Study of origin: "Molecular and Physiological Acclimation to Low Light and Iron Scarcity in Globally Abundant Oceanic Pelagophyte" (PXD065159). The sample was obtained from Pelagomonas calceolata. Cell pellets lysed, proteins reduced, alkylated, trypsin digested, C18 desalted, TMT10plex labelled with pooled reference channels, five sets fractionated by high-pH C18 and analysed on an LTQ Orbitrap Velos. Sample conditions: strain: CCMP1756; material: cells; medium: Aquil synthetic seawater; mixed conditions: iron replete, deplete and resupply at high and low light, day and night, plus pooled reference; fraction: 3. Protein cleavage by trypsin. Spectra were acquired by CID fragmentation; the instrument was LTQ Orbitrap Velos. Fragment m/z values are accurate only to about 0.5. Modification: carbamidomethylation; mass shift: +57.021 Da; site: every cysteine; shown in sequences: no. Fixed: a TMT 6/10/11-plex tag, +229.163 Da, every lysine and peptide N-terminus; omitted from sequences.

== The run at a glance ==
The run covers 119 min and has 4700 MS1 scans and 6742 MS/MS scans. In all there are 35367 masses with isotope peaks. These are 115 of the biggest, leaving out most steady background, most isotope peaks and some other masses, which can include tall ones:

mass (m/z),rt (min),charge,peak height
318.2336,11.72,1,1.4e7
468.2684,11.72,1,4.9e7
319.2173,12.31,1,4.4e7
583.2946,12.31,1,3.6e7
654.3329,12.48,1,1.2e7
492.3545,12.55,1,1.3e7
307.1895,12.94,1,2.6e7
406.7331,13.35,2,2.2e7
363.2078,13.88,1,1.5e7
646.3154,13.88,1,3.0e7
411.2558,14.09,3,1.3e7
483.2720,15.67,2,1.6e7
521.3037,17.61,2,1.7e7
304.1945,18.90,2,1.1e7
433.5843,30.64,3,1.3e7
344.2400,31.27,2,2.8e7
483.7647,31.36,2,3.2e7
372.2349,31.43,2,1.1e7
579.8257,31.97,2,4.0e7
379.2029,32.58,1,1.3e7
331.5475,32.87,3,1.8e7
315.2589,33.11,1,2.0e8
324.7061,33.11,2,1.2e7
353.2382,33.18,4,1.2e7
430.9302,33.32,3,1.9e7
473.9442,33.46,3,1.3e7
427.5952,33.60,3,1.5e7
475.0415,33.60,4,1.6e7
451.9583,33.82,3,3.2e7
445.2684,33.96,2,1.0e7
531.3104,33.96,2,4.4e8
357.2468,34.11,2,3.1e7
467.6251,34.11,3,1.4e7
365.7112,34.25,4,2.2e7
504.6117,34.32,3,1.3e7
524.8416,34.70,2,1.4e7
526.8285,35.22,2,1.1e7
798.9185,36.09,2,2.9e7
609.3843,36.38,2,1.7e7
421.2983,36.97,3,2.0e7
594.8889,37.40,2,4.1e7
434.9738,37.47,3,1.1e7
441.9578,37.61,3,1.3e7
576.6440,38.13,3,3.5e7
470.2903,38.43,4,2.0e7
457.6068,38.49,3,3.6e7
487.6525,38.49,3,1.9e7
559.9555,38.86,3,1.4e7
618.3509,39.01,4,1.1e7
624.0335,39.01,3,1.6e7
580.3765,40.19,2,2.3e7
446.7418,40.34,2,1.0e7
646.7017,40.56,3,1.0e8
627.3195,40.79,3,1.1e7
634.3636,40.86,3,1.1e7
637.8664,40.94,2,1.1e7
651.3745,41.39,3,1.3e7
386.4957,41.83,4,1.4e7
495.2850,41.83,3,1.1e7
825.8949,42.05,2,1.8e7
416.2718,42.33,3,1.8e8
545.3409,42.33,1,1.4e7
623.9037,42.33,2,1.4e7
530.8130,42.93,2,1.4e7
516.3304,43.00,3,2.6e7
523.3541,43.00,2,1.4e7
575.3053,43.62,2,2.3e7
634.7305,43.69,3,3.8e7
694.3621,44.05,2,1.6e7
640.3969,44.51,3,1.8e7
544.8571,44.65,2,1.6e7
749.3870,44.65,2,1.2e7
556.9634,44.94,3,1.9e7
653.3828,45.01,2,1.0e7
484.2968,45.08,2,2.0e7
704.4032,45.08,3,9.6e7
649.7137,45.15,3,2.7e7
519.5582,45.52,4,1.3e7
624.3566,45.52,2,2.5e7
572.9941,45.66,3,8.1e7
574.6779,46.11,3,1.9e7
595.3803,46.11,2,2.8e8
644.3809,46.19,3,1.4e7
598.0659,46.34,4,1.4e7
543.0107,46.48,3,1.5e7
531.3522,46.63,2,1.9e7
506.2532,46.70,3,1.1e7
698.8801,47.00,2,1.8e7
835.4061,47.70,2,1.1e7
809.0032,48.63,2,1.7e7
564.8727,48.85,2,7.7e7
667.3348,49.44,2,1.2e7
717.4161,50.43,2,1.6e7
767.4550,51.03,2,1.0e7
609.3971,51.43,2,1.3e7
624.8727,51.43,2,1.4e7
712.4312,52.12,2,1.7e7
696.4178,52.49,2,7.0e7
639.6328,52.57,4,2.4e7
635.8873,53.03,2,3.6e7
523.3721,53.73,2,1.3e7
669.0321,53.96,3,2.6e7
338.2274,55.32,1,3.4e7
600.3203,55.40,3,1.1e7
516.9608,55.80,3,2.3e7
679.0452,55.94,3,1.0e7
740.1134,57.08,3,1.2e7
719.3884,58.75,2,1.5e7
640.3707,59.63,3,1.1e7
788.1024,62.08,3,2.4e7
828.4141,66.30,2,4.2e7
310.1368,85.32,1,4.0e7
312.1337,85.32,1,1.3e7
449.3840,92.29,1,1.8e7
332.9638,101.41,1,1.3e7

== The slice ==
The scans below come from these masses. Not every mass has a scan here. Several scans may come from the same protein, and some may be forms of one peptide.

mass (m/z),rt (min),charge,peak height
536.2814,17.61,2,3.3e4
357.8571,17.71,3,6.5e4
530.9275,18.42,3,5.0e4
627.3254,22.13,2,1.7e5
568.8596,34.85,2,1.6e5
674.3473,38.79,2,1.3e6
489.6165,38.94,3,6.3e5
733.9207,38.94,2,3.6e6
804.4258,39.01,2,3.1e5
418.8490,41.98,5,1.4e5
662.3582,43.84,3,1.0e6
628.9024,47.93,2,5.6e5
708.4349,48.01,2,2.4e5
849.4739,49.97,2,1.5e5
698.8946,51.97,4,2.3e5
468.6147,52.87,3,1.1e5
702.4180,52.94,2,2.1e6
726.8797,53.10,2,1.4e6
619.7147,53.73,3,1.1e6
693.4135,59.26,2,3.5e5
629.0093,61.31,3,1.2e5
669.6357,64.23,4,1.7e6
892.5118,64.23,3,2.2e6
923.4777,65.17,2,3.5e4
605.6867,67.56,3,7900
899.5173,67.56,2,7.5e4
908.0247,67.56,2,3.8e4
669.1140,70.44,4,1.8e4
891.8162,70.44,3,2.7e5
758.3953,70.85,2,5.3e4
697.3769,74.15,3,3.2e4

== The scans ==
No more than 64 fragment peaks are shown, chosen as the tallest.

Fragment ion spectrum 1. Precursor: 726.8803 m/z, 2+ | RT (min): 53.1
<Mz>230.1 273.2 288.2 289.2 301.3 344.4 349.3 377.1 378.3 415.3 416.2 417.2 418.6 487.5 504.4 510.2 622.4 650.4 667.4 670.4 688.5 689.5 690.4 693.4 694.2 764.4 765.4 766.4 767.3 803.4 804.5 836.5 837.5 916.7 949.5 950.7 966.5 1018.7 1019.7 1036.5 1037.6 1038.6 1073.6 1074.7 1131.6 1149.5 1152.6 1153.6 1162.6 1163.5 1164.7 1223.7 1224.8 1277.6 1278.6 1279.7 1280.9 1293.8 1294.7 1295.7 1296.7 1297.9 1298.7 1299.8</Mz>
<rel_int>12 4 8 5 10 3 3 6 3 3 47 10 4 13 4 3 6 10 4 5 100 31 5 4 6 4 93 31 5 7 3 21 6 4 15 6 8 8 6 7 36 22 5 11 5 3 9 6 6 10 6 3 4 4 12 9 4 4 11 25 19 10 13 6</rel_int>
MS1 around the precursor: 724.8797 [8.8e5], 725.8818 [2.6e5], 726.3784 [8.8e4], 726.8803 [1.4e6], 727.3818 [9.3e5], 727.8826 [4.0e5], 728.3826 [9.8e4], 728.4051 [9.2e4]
Best match: ADAYDALSLER 99%
Source protein: Eukaryotic translation initiation factor 3 subunit C (PCAL00307_LOCUS4347, A0A7S4E4E4)
Assignments:
  273.2 a1
  301.3 b1
  416.2 b2
  504.4 y4
  622.4 a4
  650.4 b4
  670.4 y6-H2O
  688.5 y6
  689.5 y6 iso1
  765.4 b5
  766.4 b5 iso1
  803.4 y7
  804.5 y7 iso1
  836.5 b6
  837.5 b6 iso1
  949.5 b7
  950.7 b7 iso1
  966.5 y8
  1036.5 b8
  1037.6 y9
  1038.6 y9 iso1
  1131.6 b9-H2O
  1152.6 y10
  1153.6 y10 iso1
  1278.6 b10
  1279.7 b10 iso1

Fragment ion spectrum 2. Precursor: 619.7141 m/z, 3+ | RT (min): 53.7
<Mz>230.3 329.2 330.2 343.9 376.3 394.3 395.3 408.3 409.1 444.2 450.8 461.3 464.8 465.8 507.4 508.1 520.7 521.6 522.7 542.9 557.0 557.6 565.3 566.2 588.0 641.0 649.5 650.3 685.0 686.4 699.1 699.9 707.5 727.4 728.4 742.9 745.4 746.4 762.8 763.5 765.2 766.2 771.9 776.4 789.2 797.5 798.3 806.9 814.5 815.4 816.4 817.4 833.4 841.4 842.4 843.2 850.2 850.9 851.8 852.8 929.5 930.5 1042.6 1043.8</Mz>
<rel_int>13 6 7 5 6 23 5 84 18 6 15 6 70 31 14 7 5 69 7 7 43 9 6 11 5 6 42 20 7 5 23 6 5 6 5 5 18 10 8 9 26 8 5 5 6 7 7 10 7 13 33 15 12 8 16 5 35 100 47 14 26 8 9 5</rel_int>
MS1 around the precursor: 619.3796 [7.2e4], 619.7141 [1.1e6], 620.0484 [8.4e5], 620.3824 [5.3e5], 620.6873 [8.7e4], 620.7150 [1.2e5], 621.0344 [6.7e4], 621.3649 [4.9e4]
Best match: VKELLAQGVQSAR 99%
Source protein: Eukaryotic translation initiation factor 3 subunit C (PCAL00307_LOCUS4347, A0A7S4E4E4)
Assignments:
  329.2 b1
  343.9 b2++
  408.3 b3++
  444.2 y4-NH3
  461.3 y4
  464.8 b4++
  521.6 b5++ or y10++
  557.0 b6++
  649.5 b8++
  686.4 b2
  699.1 b9++
  745.4 y7
  746.4 y7 iso1
  762.8 b10++
  765.2 y12++
  806.9 b11++
  815.4 b3
  816.4 y8
  817.4 y8 iso1
  842.4 b12++
  929.5 y9
  930.5 y9 iso1
  1042.6 y10
  1043.8 y10 iso1

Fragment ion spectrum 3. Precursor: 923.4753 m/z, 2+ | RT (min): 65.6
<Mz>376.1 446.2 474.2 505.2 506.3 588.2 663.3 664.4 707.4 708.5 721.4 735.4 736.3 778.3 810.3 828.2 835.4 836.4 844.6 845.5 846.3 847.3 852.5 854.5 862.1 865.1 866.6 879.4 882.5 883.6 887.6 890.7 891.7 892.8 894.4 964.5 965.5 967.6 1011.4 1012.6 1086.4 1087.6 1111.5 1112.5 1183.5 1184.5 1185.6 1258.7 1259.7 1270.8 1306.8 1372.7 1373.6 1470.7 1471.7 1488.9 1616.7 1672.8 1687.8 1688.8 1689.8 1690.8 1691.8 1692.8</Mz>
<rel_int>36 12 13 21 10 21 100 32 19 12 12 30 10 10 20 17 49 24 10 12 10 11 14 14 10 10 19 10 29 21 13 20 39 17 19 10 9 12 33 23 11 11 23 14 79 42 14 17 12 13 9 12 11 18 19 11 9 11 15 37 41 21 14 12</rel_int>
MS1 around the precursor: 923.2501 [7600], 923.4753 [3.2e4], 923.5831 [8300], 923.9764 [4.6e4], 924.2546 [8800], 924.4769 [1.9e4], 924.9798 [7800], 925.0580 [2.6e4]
Best match: PFNFFEGDSAEK 99%
Source protein: Uncharacterized protein (PECAL_3P08260, A0A8J2SDU7)
Assignments:
  376.1 y1
  446.2 a2
  474.2 b2
  505.2 y2
  506.3 y2 iso1
  588.2 b3
  663.3 y4
  664.4 y4 iso1
  707.4 a4
  735.4 b4
  736.3 b4 iso1
  778.3 y5
  835.4 y6
  836.4 y6 iso1
  854.5 a5
  882.5 b5
  964.5 y7
  1011.4 b6
  1012.6 b6 iso1
  1111.5 y8
  1112.5 y8 iso1
  1183.5 b8
  1184.5 b8 iso1
  1258.7 y9
  1259.7 y9 iso1
  1372.7 y10
  1373.6 y10 iso1
  1470.7 b11
  1471.7 b11 iso1

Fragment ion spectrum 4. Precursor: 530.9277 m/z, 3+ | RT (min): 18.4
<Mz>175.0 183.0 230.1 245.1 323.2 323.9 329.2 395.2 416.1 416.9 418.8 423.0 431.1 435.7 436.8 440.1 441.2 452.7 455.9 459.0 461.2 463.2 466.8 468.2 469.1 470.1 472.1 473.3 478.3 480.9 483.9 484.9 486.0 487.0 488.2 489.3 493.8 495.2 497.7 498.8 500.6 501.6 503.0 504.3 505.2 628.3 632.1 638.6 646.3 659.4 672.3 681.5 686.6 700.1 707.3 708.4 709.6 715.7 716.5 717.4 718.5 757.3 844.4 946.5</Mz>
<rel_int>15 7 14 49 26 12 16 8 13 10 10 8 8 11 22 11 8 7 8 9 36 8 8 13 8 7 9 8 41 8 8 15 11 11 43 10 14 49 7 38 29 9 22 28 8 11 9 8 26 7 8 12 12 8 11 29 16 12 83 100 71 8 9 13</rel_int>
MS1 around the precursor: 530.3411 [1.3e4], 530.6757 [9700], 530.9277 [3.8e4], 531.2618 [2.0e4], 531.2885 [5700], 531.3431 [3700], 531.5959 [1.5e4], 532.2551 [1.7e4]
Best match: ACAPTSECRGPR 75%
Source protein: Protein CLP1 homolog (PECAL_4P23540, A0A8J2SQP8), if the peptide is right
Assignments:
  175.0 y1
  323.2 y5++
  329.2 y3
  461.2 b2
  468.2 y4-NH3
  504.3 a3
  628.3 y5-NH3
  632.1 b9++
  646.3 y11++
  757.3 y6-NH3
  946.5 b7

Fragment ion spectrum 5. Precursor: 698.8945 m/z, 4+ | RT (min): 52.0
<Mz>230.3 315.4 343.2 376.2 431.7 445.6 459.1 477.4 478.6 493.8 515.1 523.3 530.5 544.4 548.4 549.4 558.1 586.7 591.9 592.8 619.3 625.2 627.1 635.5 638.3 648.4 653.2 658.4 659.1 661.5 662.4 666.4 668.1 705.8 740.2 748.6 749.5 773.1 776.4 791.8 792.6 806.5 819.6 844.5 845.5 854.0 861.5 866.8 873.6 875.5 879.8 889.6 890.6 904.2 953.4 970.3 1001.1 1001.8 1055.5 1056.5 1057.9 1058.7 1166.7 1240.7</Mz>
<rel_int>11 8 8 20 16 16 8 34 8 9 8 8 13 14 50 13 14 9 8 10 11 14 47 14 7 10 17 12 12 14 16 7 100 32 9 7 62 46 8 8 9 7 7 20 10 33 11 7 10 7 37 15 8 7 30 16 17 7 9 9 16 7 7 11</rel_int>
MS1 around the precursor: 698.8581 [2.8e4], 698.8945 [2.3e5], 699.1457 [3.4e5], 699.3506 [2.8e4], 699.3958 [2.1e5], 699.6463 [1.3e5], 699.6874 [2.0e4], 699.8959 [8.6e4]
Best match: RGEFGLPTPKESNELMATK 99%
Source protein: Triosephosphate isomerase (PCAL00307_LOCUS16096, A0A6S8WJ51)
Assignments:
  376.2 y1
  445.6 b6++
  477.4 y2
  493.8 b7++
  530.5 y3-H2O
  544.4 a3 or b8++
  548.4 y3
  549.4 y3 iso1
  558.1 b11+++
  592.8 b9++
  635.5 y13+++
  661.5 y4-H2O
  668.1 b14+++
  705.8 b15+++
  749.5 b16+++
  773.1 b17+++
  776.4 b5
  792.6 y5
  806.5 b18+++
  854.0 y11++
  879.8 b12++
  889.6 b6
  890.6 b6 iso1
  904.2 y12++
  1001.1 b14++
  1057.9 b15++

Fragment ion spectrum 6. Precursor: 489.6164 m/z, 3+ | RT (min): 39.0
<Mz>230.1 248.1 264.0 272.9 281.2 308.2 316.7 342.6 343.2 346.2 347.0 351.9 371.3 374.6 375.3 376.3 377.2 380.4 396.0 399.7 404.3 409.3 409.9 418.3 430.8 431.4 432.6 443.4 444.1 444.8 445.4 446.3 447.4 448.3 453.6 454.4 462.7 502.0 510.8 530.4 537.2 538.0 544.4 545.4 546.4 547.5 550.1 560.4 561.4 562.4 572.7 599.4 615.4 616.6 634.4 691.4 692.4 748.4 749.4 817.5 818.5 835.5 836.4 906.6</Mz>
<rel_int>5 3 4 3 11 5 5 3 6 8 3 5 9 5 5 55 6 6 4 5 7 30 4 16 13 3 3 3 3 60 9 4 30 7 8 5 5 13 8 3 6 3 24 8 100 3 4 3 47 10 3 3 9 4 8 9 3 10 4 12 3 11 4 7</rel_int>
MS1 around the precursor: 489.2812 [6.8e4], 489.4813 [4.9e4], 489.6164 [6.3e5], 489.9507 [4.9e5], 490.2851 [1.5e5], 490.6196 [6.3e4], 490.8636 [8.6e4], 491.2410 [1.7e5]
Best match: IQYGGSANAK 99%
Source protein: Triosephosphate isomerase (PCAL00307_LOCUS16096, A0A6S8WJ51)
Assignments:
  281.2 y3++
  343.2 b1
  376.3 y1
  377.2 y1 iso1
  409.3 b6-H2O++
  418.3 b6++
  443.4 a2
  444.8 b7-H2O++
  447.4 y2
  448.3 y2 iso1
  502.0 b8-H2O++
  510.8 b8++
  544.4 y3-NH3
  545.4 y3-NH3 iso1
  546.4 b9++
  561.4 y3
  562.4 y3 iso1
  615.4 y4-NH3
  616.6 y4-NH3 iso1
  634.4 b3
  691.4 b4
  692.4 b4 iso1
  748.4 b5
  749.4 b5 iso1
  817.5 b6-H2O
  835.5 b6
  836.4 b6 iso1
  906.6 b7

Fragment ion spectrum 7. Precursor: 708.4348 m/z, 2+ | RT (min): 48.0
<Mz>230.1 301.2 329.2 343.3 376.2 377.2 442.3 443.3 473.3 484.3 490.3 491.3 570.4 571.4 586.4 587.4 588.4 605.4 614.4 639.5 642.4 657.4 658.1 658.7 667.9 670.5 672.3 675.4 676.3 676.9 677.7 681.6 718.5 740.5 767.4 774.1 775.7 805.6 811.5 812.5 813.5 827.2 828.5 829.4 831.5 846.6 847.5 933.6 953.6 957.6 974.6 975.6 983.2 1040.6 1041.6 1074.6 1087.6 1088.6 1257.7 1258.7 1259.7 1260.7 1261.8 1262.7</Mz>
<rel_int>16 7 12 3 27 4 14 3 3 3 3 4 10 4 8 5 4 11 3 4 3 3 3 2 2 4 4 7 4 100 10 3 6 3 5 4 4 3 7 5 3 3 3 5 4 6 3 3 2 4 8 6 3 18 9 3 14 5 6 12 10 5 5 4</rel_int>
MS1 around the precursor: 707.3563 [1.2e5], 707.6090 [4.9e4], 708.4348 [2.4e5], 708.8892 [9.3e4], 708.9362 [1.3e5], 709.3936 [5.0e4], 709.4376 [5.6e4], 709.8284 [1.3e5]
Best match: VLQQINDK 99%
Source protein: isoleucine--tRNA ligase (PECAL_4P10830, A0A8J2SU92)
Assignments:
  301.2 a1
  329.2 b1
  376.2 y1
  377.2 y1 iso1
  442.3 b2
  443.3 b2 iso1
  473.3 y2-H2O
  491.3 y2
  570.4 b3
  571.4 b3 iso1
  605.4 y3
  670.5 a4
  718.5 y4
  811.5 b5
  828.5 y5-H2O
  829.4 y5-NH3
  846.6 y5
  847.5 y5 iso1
  957.6 y6-NH3
  974.6 y6
  975.6 y6 iso1
  1040.6 b7
  1041.6 b7 iso1
  1087.6 y7
  1088.6 y7 iso1

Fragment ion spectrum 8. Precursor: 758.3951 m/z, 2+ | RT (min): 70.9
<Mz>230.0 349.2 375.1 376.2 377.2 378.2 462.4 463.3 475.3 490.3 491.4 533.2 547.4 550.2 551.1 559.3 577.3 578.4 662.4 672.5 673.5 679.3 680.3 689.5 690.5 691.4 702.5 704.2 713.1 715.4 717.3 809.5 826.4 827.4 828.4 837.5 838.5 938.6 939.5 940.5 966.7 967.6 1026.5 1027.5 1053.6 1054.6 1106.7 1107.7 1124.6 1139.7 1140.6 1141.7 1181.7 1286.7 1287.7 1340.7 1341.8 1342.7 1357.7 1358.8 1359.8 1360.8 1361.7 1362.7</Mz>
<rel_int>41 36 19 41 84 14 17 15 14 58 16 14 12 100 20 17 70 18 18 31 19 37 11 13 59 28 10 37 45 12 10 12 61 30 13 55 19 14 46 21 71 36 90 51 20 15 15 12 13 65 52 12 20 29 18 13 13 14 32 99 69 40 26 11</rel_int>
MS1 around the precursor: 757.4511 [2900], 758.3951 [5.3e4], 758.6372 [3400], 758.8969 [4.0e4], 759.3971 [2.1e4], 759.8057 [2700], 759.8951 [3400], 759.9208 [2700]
Best match: FLSLFESAGCR 99%
Source protein: Prephenate/arogenate dehydrogenase domain-containing protein (PECAL_1P26880, A0A8J2SEQ6)
Assignments:
  349.2 a1
  377.2 b1
  378.2 b1 iso1
  462.4 a2
  490.3 b2
  491.4 b2 iso1
  550.2 y5
  551.1 y5 iso1
  559.3 b3-H2O
  577.3 b3
  578.4 b3 iso1
  672.5 b4-H2O
  679.3 y6
  680.3 y6 iso1
  690.5 b4
  691.4 b4 iso1
  826.4 y7
  827.4 y7 iso1
  837.5 b5
  838.5 b5 iso1
  938.6 a6
  939.5 y8
  940.5 y8 iso1
  966.7 b6
  967.6 b6 iso1
  1026.5 y9
  1027.5 y9 iso1
  1053.6 b7
  1054.6 b7 iso1
  1106.7 b8-H2O
  1107.7 b8-H2O iso1
  1124.6 b8
  1139.7 y10
  1140.6 y10 iso1
  1181.7 b9

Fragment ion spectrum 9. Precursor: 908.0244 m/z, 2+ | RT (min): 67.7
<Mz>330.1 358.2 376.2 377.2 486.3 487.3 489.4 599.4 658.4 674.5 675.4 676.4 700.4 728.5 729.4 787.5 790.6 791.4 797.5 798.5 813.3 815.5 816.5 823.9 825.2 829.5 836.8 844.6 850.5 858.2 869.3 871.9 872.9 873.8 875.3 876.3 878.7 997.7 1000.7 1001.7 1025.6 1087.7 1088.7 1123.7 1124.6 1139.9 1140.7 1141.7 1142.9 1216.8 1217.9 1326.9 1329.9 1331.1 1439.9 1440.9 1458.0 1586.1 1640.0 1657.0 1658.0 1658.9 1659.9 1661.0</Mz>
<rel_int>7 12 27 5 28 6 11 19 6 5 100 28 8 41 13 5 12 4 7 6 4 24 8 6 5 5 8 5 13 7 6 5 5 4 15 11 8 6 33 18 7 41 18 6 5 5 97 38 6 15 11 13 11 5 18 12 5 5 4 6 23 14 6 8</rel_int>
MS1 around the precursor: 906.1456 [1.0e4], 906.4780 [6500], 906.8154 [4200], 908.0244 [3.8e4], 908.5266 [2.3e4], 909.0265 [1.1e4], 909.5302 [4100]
Best match: QQLESPIDWLK 99%
Source protein: Uncharacterized protein (PECAL_4P22550, A0A8J2SV74)
Assignments:
  358.2 b1
  376.2 y1
  377.2 y1 iso1
  486.3 b2
  487.3 b2 iso1
  489.4 y2
  599.4 b3
  658.4 y3-NH3
  675.4 y3
  676.4 y3 iso1
  700.4 a4
  728.5 b4
  729.4 b4 iso1
  787.5 a5
  790.6 y4
  791.4 y4 iso1
  797.5 b5-H2O
  815.5 b5
  816.5 b5 iso1
  997.7 a7
  1000.7 y6
  1001.7 y6 iso1
  1025.6 b7
  1087.7 y7
  1088.7 y7 iso1
  1123.7 b8-NH3
  1124.6 b8-NH3 iso1
  1140.7 b8
  1141.7 b8 iso1
  1216.8 y8
  1217.9 y8 iso1
  1326.9 b9
  1329.9 y9
  1439.9 b10

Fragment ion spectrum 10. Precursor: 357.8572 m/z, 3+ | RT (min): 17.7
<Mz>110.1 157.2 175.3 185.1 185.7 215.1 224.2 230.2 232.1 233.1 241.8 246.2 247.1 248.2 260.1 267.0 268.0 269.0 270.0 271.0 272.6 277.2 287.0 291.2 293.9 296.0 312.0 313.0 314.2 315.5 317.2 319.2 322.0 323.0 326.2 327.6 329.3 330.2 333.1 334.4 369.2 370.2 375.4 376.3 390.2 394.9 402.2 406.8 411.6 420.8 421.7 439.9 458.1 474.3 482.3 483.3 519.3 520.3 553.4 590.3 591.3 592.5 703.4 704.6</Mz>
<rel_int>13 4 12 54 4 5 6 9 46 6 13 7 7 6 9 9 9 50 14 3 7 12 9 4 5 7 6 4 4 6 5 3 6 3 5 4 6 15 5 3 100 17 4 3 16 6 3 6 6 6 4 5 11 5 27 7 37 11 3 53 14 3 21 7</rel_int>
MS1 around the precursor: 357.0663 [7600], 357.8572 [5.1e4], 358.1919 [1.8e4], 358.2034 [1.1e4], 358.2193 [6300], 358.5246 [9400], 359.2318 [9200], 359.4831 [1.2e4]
Best match: CEALHGR 99%
Source protein: Casein kinase I (PECAL_2P14420, A0A8J2WV06)
Assignments:
  110.1 imm(H)
  175.3 y1
  185.1 y3++ or y5+++
  215.1 y2-NH3
  232.1 y2
  241.8 y4++
  260.1 b2++
  277.2 y5++
  369.2 y3
  370.2 y3 iso1
  390.2 b1
  420.8 b5++
  482.3 y4
  483.3 y4 iso1
  519.3 b2
  520.3 b2 iso1
  553.4 y5
  590.3 b3
  591.3 b3 iso1
  703.4 b4
  704.6 b4 iso1

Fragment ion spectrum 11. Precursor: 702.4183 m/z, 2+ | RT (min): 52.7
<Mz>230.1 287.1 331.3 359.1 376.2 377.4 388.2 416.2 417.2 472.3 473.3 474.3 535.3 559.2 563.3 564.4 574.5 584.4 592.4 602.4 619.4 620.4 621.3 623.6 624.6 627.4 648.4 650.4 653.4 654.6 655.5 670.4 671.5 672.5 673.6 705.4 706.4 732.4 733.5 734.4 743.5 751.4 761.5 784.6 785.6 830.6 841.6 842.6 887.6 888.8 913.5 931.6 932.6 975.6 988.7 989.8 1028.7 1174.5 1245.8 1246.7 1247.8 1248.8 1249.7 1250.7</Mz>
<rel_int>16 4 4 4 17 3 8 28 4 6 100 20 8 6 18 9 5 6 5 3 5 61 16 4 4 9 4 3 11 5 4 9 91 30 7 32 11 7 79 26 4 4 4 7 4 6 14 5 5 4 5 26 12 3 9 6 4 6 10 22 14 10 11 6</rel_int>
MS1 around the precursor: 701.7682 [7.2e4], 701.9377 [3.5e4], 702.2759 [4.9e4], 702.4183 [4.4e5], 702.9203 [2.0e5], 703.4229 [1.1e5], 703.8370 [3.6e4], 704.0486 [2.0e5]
Best match: GEFGLPTPK 99%
Source protein: Triosephosphate isomerase (PCAL00307_LOCUS16096, A0A6S8WJ51)
Assignments:
  287.1 b1
  376.2 y1
  377.4 y1 iso1
  388.2 a2
  416.2 b2
  417.2 b2 iso1
  473.3 y2
  474.3 y2 iso1
  535.3 a3
  563.3 b3
  564.4 b3 iso1
  574.5 y3
  592.4 a4
  602.4 b4-H2O
  620.4 b4
  621.3 b4 iso1
  653.4 y4-H2O
  671.5 y4
  672.5 y4 iso1
  705.4 a5
  733.5 b5
  734.4 b5 iso1
  784.6 y5
  785.6 y5 iso1
  830.6 b6
  841.6 y6
  842.6 y6 iso1
  913.5 b7-H2O
  931.6 b7
  932.6 b7 iso1
  988.7 y7
  989.8 y7 iso1
  1028.7 b8

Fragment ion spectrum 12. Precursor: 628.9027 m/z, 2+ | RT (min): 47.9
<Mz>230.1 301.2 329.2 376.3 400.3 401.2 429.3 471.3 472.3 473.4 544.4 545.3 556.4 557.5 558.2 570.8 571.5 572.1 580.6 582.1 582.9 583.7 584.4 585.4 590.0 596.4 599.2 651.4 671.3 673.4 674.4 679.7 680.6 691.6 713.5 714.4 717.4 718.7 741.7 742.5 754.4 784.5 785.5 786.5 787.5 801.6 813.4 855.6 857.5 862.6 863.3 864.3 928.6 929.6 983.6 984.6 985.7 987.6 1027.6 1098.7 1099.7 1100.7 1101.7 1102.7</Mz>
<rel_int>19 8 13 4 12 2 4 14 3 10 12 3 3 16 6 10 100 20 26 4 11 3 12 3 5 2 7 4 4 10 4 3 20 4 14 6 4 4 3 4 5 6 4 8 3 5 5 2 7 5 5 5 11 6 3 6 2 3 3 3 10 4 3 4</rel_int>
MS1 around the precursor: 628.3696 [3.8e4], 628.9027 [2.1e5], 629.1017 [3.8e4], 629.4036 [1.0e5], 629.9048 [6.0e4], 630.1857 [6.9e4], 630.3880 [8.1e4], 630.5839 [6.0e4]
Best match: VAALEAKP 99%
Source protein: Deoxyuridine 5'-triphosphate nucleotidohydrolase (PCAL00307_LOCUS7359, A0A7S4E5V9)
Assignments:
  301.2 a1
  329.2 b1
  400.3 b2
  401.2 b2 iso1
  429.3 y6++
  471.3 b3
  472.3 b3 iso1
  473.4 y2
  544.4 y3
  545.3 y3 iso1
  556.4 a4
  571.5 b7++
  584.4 b4
  585.4 b4 iso1
  673.4 y4
  674.4 y4 iso1
  713.5 b5
  714.4 b5 iso1
  784.5 b6
  786.5 y5
  787.5 y5 iso1
  857.5 y6
  928.6 y7
  929.6 y7 iso1

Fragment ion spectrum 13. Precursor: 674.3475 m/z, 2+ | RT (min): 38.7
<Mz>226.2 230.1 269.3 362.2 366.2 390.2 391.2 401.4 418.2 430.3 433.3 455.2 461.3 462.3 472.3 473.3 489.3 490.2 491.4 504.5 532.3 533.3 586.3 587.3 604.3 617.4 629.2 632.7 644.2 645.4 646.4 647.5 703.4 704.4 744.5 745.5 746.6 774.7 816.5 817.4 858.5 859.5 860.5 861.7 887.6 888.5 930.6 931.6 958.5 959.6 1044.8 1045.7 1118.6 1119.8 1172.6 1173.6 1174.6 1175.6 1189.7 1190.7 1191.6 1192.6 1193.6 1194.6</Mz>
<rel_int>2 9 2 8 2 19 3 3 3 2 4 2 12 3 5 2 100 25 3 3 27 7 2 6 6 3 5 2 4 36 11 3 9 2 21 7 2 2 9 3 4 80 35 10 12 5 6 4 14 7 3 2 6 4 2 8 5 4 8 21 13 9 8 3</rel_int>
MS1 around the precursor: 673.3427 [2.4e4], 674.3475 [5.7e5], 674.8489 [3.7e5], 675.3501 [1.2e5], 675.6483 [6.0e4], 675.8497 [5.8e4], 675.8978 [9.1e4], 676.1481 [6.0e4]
Best match: CAALVDANER 99%
Source protein: Eukaryotic translation initiation factor 3 subunit C (PCAL00307_LOCUS4347, A0A7S4E4E4)
Assignments:
  362.2 a1
  390.2 b1
  391.2 b1 iso1
  418.2 y3
  433.3 a2
  461.3 b2
  462.3 b2 iso1
  472.3 y4-NH3
  489.3 y4
  490.2 y4 iso1
  532.3 b3
  533.3 b3 iso1
  586.3 y5-H2O
  587.3 y5-NH3
  604.3 y5
  617.4 a4
  645.4 b4
  646.4 b4 iso1
  703.4 y6
  704.4 y6 iso1
  744.5 b5
  745.5 b5 iso1
  816.5 y7
  817.4 y7 iso1
  859.5 b6
  860.5 b6 iso1
  887.6 y8
  888.5 y8 iso1
  930.6 b7
  931.6 b7 iso1
  958.5 y9
  959.6 y9 iso1
  1173.6 b9
  1174.6 b9 iso1

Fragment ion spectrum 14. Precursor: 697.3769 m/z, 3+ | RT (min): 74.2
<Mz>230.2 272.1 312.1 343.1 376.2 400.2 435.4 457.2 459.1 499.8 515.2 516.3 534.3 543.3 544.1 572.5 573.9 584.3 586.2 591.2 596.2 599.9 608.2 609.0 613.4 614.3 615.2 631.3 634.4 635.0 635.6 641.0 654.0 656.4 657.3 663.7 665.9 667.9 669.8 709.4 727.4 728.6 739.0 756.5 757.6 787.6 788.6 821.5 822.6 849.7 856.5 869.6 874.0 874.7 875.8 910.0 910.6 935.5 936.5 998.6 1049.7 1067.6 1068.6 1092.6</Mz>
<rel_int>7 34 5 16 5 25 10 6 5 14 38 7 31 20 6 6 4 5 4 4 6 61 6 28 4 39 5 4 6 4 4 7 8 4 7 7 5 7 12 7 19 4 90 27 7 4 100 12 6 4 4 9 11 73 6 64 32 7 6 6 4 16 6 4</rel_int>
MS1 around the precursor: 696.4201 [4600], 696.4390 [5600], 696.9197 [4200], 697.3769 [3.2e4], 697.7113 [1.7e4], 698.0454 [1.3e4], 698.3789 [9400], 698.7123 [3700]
Best match: LGDAAVLESMFLVDGAPR 99%
Source protein: Uncharacterized protein (PCAL00307_LOCUS9526, A0A7S3ZUE7)
Assignments:
  272.1 y2
  343.1 y3
  400.2 y4 or b2
  435.4 b7++
  499.8 b8++
  515.2 y5 or b3
  534.3 b9-H2O++
  543.3 b9++
  596.2 y6-H2O
  599.9 b10-H2O++
  609.0 b10++
  614.3 y6
  615.2 y6 iso1
  657.3 b5
  667.9 y12++
  727.4 y7
  739.0 b12++
  756.5 b6
  757.6 b6 iso1
  788.6 b13++ or y15++
  856.5 y8-H2O
  869.6 b7
  874.7 y17++ or b15++
  910.0 b16++
  998.6 b8
  1067.6 b9-H2O
  1068.6 b9-H2O iso1
  1092.6 y10

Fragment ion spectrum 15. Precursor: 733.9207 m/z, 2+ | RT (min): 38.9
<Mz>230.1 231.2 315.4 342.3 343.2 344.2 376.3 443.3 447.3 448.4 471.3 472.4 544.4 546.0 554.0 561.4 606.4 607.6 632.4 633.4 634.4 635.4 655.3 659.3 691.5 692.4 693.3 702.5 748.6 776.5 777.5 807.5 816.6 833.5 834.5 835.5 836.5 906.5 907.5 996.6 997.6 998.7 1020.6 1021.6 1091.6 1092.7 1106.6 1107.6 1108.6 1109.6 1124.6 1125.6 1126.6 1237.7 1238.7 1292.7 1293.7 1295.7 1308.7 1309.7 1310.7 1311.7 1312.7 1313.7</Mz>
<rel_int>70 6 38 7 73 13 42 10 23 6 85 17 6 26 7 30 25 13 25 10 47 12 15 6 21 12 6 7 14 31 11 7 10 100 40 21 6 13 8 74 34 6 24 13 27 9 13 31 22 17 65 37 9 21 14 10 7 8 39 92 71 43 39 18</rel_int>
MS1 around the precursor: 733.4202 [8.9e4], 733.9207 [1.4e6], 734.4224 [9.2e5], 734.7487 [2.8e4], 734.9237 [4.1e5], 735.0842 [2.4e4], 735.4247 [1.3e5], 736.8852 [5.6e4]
Same neutral mass as scan 6, at another charge and at about the same time. The peaks in common include scan 6's b3, b4, b5, b6, b7, y1, y2 and y3.
Best match: IQYGGSANAK 99%
Source protein: Triosephosphate isomerase (PCAL00307_LOCUS16096, A0A6S8WJ51)
Assignments:
  315.4 a1
  343.2 b1
  376.3 y1
  443.3 a2
  447.3 y2
  448.4 y2 iso1
  471.3 b2
  472.4 b2 iso1
  544.4 y3-NH3
  554.0 y9-H2O++
  561.4 y3
  606.4 a3
  632.4 y4
  633.4 y4 iso1
  634.4 b3
  635.4 b3 iso1
  691.5 b4
  692.4 b4 iso1
  702.5 y5-NH3
  748.6 b5
  776.5 y6
  777.5 y6 iso1
  807.5 a6
  833.5 y7
  834.5 y7 iso1
  835.5 b6
  836.5 b6 iso1
  906.5 b7
  907.5 b7 iso1
  996.6 y8
  997.6 y8 iso1
  1020.6 b8
  1021.6 b8 iso1
  1091.6 b9
  1092.7 b9 iso1
  1106.6 y9-H2O
  1124.6 y9
  1125.6 y9 iso1

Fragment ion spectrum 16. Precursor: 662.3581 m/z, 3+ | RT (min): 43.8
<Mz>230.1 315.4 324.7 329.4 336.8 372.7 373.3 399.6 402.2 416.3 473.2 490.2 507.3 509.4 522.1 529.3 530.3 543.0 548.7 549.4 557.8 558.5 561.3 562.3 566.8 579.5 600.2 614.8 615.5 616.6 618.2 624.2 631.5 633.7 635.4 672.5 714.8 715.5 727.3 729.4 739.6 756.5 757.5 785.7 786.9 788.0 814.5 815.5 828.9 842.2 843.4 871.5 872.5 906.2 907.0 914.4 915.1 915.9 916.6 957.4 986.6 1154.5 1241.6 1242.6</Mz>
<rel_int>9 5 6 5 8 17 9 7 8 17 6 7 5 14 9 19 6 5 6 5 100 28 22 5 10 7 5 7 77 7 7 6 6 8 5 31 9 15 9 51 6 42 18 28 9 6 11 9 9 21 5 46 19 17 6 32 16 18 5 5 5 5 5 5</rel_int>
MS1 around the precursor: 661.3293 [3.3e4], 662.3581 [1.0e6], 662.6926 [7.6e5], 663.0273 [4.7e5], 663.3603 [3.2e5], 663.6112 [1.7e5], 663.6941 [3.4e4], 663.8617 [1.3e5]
Best match: VSGRDSPADDNIILQR 99%
Source protein: phosphoenolpyruvate carboxylase (PCAL00307_LOCUS21760, A0A7S4A8A7)
Assignments:
  315.4 b4++
  372.7 b5++
  416.3 y3 or b2
  473.2 b3
  529.3 y4 or y9++
  557.8 b9++
  615.5 b10++
  672.5 b11++
  727.3 b5-NH3
  756.5 y6
  757.5 y6 iso1
  785.7 y14++ or b13++
  814.5 b6-NH3
  828.9 y15++
  842.2 b14++
  871.5 y7
  872.5 y7 iso1
  906.2 b15++
  986.6 y8
  1154.5 y10
  1241.6 y11
  1242.6 y11 iso1

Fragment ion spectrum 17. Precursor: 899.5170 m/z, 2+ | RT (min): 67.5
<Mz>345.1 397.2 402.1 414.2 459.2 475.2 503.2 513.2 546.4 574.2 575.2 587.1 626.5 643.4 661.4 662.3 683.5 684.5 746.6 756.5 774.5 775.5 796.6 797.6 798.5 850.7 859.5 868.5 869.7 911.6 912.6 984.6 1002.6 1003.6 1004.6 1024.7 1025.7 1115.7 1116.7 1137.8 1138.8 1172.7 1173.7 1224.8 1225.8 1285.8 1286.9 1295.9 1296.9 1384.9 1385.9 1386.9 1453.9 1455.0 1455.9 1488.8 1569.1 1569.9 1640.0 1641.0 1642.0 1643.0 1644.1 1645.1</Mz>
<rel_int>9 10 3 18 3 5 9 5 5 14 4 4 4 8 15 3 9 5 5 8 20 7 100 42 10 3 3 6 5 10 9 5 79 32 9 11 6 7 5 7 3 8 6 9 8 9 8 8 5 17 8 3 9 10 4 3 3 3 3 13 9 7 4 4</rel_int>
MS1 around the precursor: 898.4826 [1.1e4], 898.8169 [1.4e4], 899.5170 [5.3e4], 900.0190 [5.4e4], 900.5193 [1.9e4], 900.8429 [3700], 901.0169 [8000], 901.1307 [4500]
Best match: DGTASLLDLGLVPAAR 99%
Source protein: UBX domain-containing protein (PECAL_2P01110, A0A8J2WYR8)
Assignments:
  345.1 b1
  397.2 y4-NH3
  414.2 y4
  475.2 a3
  503.2 b3
  546.4 a4
  574.2 b4
  575.2 b4 iso1
  626.5 y6
  643.4 b5-H2O
  661.4 b5
  662.3 b5 iso1
  683.5 y7
  684.5 y7 iso1
  746.6 a6
  756.5 b6-H2O
  774.5 b6
  775.5 b6 iso1
  796.6 y8
  797.6 y8 iso1
  859.5 a7
  911.6 y9
  984.6 b8-H2O
  1002.6 b8
  1003.6 b8 iso1
  1024.7 y10
  1025.7 y10 iso1
  1115.7 b9
  1116.7 b9 iso1
  1137.8 y11
  1138.8 y11 iso1
  1172.7 b10
  1173.7 b10 iso1
  1224.8 y12
  1225.8 y12 iso1
  1285.8 b11
  1286.9 b11 iso1
  1295.9 y13
  1296.9 y13 iso1
  1384.9 b12
  1385.9 b12 iso1
  1453.9 y15
  1455.0 y15 iso1

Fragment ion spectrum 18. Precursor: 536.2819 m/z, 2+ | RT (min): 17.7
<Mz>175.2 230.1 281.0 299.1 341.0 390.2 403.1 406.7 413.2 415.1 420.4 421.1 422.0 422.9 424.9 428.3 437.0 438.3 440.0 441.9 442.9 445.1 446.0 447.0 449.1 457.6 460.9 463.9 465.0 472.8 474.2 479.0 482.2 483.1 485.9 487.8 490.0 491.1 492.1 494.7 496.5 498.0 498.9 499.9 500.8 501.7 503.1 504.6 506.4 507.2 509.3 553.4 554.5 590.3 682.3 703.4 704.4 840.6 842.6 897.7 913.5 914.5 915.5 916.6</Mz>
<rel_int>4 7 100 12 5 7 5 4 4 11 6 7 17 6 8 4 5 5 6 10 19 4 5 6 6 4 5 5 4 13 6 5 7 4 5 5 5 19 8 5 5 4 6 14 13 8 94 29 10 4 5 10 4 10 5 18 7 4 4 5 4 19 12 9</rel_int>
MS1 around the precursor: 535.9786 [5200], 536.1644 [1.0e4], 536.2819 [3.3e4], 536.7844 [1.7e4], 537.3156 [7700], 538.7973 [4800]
Same neutral mass as scan 10, in a different charge state and at about the same time. Shared peaks include scan 10's b1, b3, b4, y1, y4 and y5.
Best match: CEALHGR 90%
Source protein: Casein kinase I (PECAL_2P14420, A0A8J2WV06)
Assignments:
  175.2 y1
  390.2 b1
  482.2 y4
  491.1 a2
  553.4 y5
  554.5 y5 iso1
  590.3 b3
  682.3 y6
  703.4 b4
  704.4 b4 iso1
  840.6 b5

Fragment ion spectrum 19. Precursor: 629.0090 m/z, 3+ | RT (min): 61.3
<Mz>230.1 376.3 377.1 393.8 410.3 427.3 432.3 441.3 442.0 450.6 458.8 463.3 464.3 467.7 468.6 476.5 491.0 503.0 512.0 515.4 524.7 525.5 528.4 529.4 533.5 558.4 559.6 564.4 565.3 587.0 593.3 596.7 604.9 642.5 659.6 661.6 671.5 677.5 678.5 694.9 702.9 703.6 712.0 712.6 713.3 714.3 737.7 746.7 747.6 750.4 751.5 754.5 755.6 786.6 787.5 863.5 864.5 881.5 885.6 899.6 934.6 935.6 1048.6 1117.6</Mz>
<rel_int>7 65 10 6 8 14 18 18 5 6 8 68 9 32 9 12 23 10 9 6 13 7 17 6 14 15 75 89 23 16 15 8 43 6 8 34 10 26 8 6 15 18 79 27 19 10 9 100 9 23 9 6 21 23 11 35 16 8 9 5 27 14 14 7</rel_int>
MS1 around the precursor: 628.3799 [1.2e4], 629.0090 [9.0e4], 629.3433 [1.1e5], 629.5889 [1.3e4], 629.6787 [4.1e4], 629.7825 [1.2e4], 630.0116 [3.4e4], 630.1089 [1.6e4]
Best match: YDELLANCLTSK 99%
Source protein: Uncharacterized protein (PECAL_6P16370, A0A8J2T3F0)
Assignments:
  376.3 y1
  377.1 y1 iso1
  458.8 b6-H2O++
  463.3 y2
  464.3 y2 iso1
  467.7 b6++
  476.5 y6++
  512.0 y7++
  524.7 b7++
  559.6 y8-H2O++
  564.4 y3
  565.3 y3 iso1
  604.9 b8++
  661.6 b9++
  677.5 y4
  678.5 y4 iso1
  702.9 b10-H2O++
  712.0 b10++
  746.7 y11++ or b11-H2O++
  750.4 b4
  751.5 b4 iso1
  755.6 b11++
  863.5 b5
  864.5 b5 iso1
  934.6 b6
  935.6 b6 iso1
  1048.6 b7
  1117.6 y8-H2O

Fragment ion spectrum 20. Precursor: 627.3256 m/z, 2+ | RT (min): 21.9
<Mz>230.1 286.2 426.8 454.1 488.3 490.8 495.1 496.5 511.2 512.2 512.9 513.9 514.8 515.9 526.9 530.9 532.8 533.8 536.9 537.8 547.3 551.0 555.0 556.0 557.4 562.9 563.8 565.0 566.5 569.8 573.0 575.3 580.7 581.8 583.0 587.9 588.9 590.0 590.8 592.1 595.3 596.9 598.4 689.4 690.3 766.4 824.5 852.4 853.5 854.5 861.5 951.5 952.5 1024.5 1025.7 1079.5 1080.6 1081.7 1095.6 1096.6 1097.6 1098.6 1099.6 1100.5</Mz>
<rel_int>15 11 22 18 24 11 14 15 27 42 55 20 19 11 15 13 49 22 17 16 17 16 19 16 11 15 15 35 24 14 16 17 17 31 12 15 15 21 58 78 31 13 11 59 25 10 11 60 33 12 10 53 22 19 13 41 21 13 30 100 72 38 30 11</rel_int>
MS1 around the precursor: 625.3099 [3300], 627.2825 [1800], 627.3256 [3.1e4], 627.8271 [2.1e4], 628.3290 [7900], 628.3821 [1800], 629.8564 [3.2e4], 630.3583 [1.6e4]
Best match: GSNSNYVQR 90%
Source protein: Eukaryotic translation initiation factor 3 subunit C (PCAL00307_LOCUS4347, A0A7S4E4E4)
Assignments:
  286.2 y2-NH3
  488.3 b3
  547.3 a4 or y4-H2O
  575.3 b4
  689.4 b5
  690.3 b5 iso1
  766.4 y6
  852.4 b6
  853.5 b6 iso1
  951.5 b7
  952.5 b7 iso1
  1079.5 b8
  1080.6 b8 iso1

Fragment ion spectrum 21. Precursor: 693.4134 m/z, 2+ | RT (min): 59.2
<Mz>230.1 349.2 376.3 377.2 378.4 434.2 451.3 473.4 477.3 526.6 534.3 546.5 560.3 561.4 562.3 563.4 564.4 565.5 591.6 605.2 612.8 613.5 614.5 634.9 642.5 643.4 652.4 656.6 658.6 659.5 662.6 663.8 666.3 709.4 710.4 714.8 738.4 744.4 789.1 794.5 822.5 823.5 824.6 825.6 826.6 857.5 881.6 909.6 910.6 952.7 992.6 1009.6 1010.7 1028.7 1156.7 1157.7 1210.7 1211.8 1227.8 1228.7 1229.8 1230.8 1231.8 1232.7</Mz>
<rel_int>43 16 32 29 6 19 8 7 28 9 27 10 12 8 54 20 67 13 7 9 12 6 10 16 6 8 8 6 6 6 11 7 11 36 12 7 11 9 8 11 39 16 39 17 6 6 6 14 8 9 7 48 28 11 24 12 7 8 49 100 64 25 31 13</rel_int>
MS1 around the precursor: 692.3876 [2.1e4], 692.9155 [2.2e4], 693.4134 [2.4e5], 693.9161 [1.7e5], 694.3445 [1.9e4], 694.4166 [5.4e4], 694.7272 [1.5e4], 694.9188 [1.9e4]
Best match: FGQFLSTK 99%
Source protein: Prephenate/arogenate dehydrogenase domain-containing protein (PECAL_1P26880, A0A8J2SEQ6)
Assignments:
  349.2 a1
  376.3 y1
  377.2 b1
  378.4 b1 iso1
  434.2 b2
  477.3 y2
  534.3 a3
  562.3 b3
  563.4 b3 iso1
  564.4 y3
  565.5 y3 iso1
  659.5 y4-H2O
  709.4 b4
  710.4 b4 iso1
  794.5 a5
  822.5 b5
  823.5 b5 iso1
  824.6 y5
  825.6 y5 iso1
  881.6 a6
  909.6 b6
  910.6 b6 iso1
  952.7 y6
  1009.6 y7
  1010.7 y7 iso1

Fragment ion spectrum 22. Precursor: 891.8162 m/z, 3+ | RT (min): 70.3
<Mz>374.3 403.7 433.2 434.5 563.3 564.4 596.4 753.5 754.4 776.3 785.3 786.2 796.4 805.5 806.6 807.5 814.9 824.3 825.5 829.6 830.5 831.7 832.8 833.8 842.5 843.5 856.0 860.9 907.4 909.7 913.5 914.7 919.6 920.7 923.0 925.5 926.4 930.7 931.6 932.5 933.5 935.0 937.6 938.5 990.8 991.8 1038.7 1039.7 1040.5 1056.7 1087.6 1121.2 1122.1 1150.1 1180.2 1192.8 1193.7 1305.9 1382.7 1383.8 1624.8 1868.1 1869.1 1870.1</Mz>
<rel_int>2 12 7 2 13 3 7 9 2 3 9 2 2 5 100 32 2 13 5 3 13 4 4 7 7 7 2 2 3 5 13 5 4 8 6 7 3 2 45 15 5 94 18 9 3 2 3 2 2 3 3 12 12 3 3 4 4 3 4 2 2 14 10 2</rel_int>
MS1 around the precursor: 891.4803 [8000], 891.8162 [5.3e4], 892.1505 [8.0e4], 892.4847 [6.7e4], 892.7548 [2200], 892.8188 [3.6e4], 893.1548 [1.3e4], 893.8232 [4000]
Best match: GFEPGLTPPEQWDAIPLYGK 99%
Source protein: Uncharacterized protein (PECAL_3P08260, A0A8J2SDU7)
Assignments:
  403.7 y5++
  433.2 y2
  563.3 b3
  564.4 b3 iso1
  596.4 y3
  785.3 b12++
  806.6 y5
  807.5 y5 iso1
  830.5 b6
  831.7 b6 iso1
  842.5 b13++
  913.5 b7-H2O or y14-H2O++
  919.6 y6
  925.5 b15-H2O++
  931.6 b7
  932.5 b7 iso1
  990.8 y7
  991.8 y7 iso1
  1087.6 y8-H2O
  1382.7 b11
  1383.8 b11 iso1
  1868.1 b15
  1869.1 b15 iso1

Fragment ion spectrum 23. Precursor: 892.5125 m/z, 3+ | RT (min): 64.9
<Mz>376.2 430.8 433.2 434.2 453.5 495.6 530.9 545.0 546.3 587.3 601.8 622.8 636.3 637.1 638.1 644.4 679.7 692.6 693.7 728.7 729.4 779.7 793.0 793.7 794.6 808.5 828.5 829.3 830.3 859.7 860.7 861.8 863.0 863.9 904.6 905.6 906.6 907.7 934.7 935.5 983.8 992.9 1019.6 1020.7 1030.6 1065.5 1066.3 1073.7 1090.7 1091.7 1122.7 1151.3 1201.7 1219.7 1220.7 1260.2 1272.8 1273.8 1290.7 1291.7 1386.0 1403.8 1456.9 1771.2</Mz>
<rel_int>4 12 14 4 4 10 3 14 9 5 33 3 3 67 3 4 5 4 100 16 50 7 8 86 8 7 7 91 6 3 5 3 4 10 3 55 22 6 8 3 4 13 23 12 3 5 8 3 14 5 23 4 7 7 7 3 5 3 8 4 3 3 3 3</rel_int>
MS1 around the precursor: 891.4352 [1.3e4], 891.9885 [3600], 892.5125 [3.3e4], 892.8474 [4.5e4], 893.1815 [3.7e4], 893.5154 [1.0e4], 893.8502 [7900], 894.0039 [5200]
Best match: ASKDEVIALAEANPDFLGK 99%
Source protein: Uncharacterized protein (PECAL_3P08260, A0A8J2SDU7)
Assignments:
  376.2 y1
  430.8 b4++
  433.2 y2
  434.2 y2 iso1
  453.5 y6++
  495.6 b5++
  545.0 b6++
  546.3 y3
  637.1 b8++
  693.7 b9++
  729.4 b10++
  793.7 b11++
  808.5 y5
  829.3 b12++
  860.7 b4
  861.8 b4 iso1
  905.6 y6
  906.6 y6 iso1
  934.7 b14++
  1019.6 y7
  1020.7 y7 iso1
  1073.7 y8-NH3
  1090.7 y8
  1091.7 y8 iso1
  1201.7 b7
  1219.7 y9
  1220.7 y9 iso1
  1272.8 b8
  1273.8 b8 iso1
  1290.7 y10
  1291.7 y10 iso1
  1386.0 b9
  1403.8 y11
  1456.9 b10

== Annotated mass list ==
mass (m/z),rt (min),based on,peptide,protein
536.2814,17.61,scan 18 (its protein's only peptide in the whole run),CEALHGR,Casein kinase I (A0A8J2WV06) (rests on one peptide)
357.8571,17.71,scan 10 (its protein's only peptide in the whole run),CEALHGR,Casein kinase I (A0A8J2WV06) (rests on one peptide)
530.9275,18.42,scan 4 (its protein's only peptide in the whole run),ACAPTSECRGPR (uncertain),"Protein CLP1 homolog (A0A8J2SQP8), if the peptide is right (rests on one peptide)"
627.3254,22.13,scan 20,GSNSNYVQR,Eukaryotic translation initiation factor 3 subunit C (A0A7S4E4E4)
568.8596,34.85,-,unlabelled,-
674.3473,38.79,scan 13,CAALVDANER,Eukaryotic translation initiation factor 3 subunit C (A0A7S4E4E4)
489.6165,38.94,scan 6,IQYGGSANAK,Triosephosphate isomerase (A0A6S8WJ51)
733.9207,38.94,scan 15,IQYGGSANAK,Triosephosphate isomerase (A0A6S8WJ51)
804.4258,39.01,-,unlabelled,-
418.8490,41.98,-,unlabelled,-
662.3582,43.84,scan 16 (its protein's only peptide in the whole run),VSGRDSPADDNIILQR,phosphoenolpyruvate carboxylase (A0A7S4A8A7) (rests on one peptide)
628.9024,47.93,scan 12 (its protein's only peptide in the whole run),VAALEAKP,Deoxyuridine 5'-triphosphate nucleotidohydrolase (A0A7S4E5V9) (rests on one peptide)
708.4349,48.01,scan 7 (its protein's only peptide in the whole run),VLQQINDK,isoleucine--tRNA ligase (A0A8J2SU92) (rests on one peptide)
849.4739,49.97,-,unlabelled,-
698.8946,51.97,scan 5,RGEFGLPTPKESNELMATK,Triosephosphate isomerase (A0A6S8WJ51)
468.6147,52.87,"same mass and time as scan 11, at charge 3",GEFGLPTPK,Triosephosphate isomerase (A0A6S8WJ51)
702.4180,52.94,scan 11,GEFGLPTPK,Triosephosphate isomerase (A0A6S8WJ51)
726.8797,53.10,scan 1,ADAYDALSLER,Eukaryotic translation initiation factor 3 subunit C (A0A7S4E4E4)
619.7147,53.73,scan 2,VKELLAQGVQSAR,Eukaryotic translation initiation factor 3 subunit C (A0A7S4E4E4)
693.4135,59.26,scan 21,FGQFLSTK,Prephenate/arogenate dehydrogenase domain-containing protein (A0A8J2SEQ6)
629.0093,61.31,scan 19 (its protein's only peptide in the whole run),YDELLANCLTSK,Uncharacterized protein (A0A8J2T3F0) (rests on one peptide)
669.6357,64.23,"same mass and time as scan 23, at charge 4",ASKDEVIALAEANPDFLGK,Uncharacterized protein (A0A8J2SDU7)
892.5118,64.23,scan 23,ASKDEVIALAEANPDFLGK,Uncharacterized protein (A0A8J2SDU7)
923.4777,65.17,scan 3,PFNFFEGDSAEK,Uncharacterized protein (A0A8J2SDU7)
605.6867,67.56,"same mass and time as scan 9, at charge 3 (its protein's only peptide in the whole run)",QQLESPIDWLK,Uncharacterized protein (A0A8J2SV74) (rests on one peptide)
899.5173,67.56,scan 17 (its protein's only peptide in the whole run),DGTASLLDLGLVPAAR,UBX domain-containing protein (A0A8J2WYR8) (rests on one peptide)
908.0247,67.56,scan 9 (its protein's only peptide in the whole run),QQLESPIDWLK,Uncharacterized protein (A0A8J2SV74) (rests on one peptide)
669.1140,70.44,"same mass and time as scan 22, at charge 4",GFEPGLTPPEQWDAIPLYGK,Uncharacterized protein (A0A8J2SDU7)
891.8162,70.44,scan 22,GFEPGLTPPEQWDAIPLYGK,Uncharacterized protein (A0A8J2SDU7)
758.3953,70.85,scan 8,FLSLFESAGCR,Prephenate/arogenate dehydrogenase domain-containing protein (A0A8J2SEQ6)
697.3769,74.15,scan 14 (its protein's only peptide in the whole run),LGDAAVLESMFLVDGAPR,Uncharacterized protein (A0A7S3ZUE7) (rests on one peptide)

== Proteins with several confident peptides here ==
- Scans 1, 2, 13 and 20: 4 peptides of Eukaryotic translation initiation factor 3 subunit C (PCAL00307_LOCUS4347, A0A7S4E4E4). These scans cover residues 665-677, 826-836, 893-902 and 961-969 of its 989 residues.
- Scans 3, 22 and 23: 3 peptides of Uncharacterized protein (PECAL_3P08260, A0A8J2SDU7). These scans cover residues 69-87, 151-170 and 217-228 of its 278 residues.
- Scans 5, 6, 11 and 15: 3 peptides of Triosephosphate isomerase (PCAL00307_LOCUS16096, A0A6S8WJ51). These scans cover residues 121-139 and 238-247 of its 283 residues.
- Scans 8 and 21: 2 peptides of Prephenate/arogenate dehydrogenase domain-containing protein (PECAL_1P26880, A0A8J2SEQ6). These scans cover residues 78-85 and 224-234 of its 362 residues.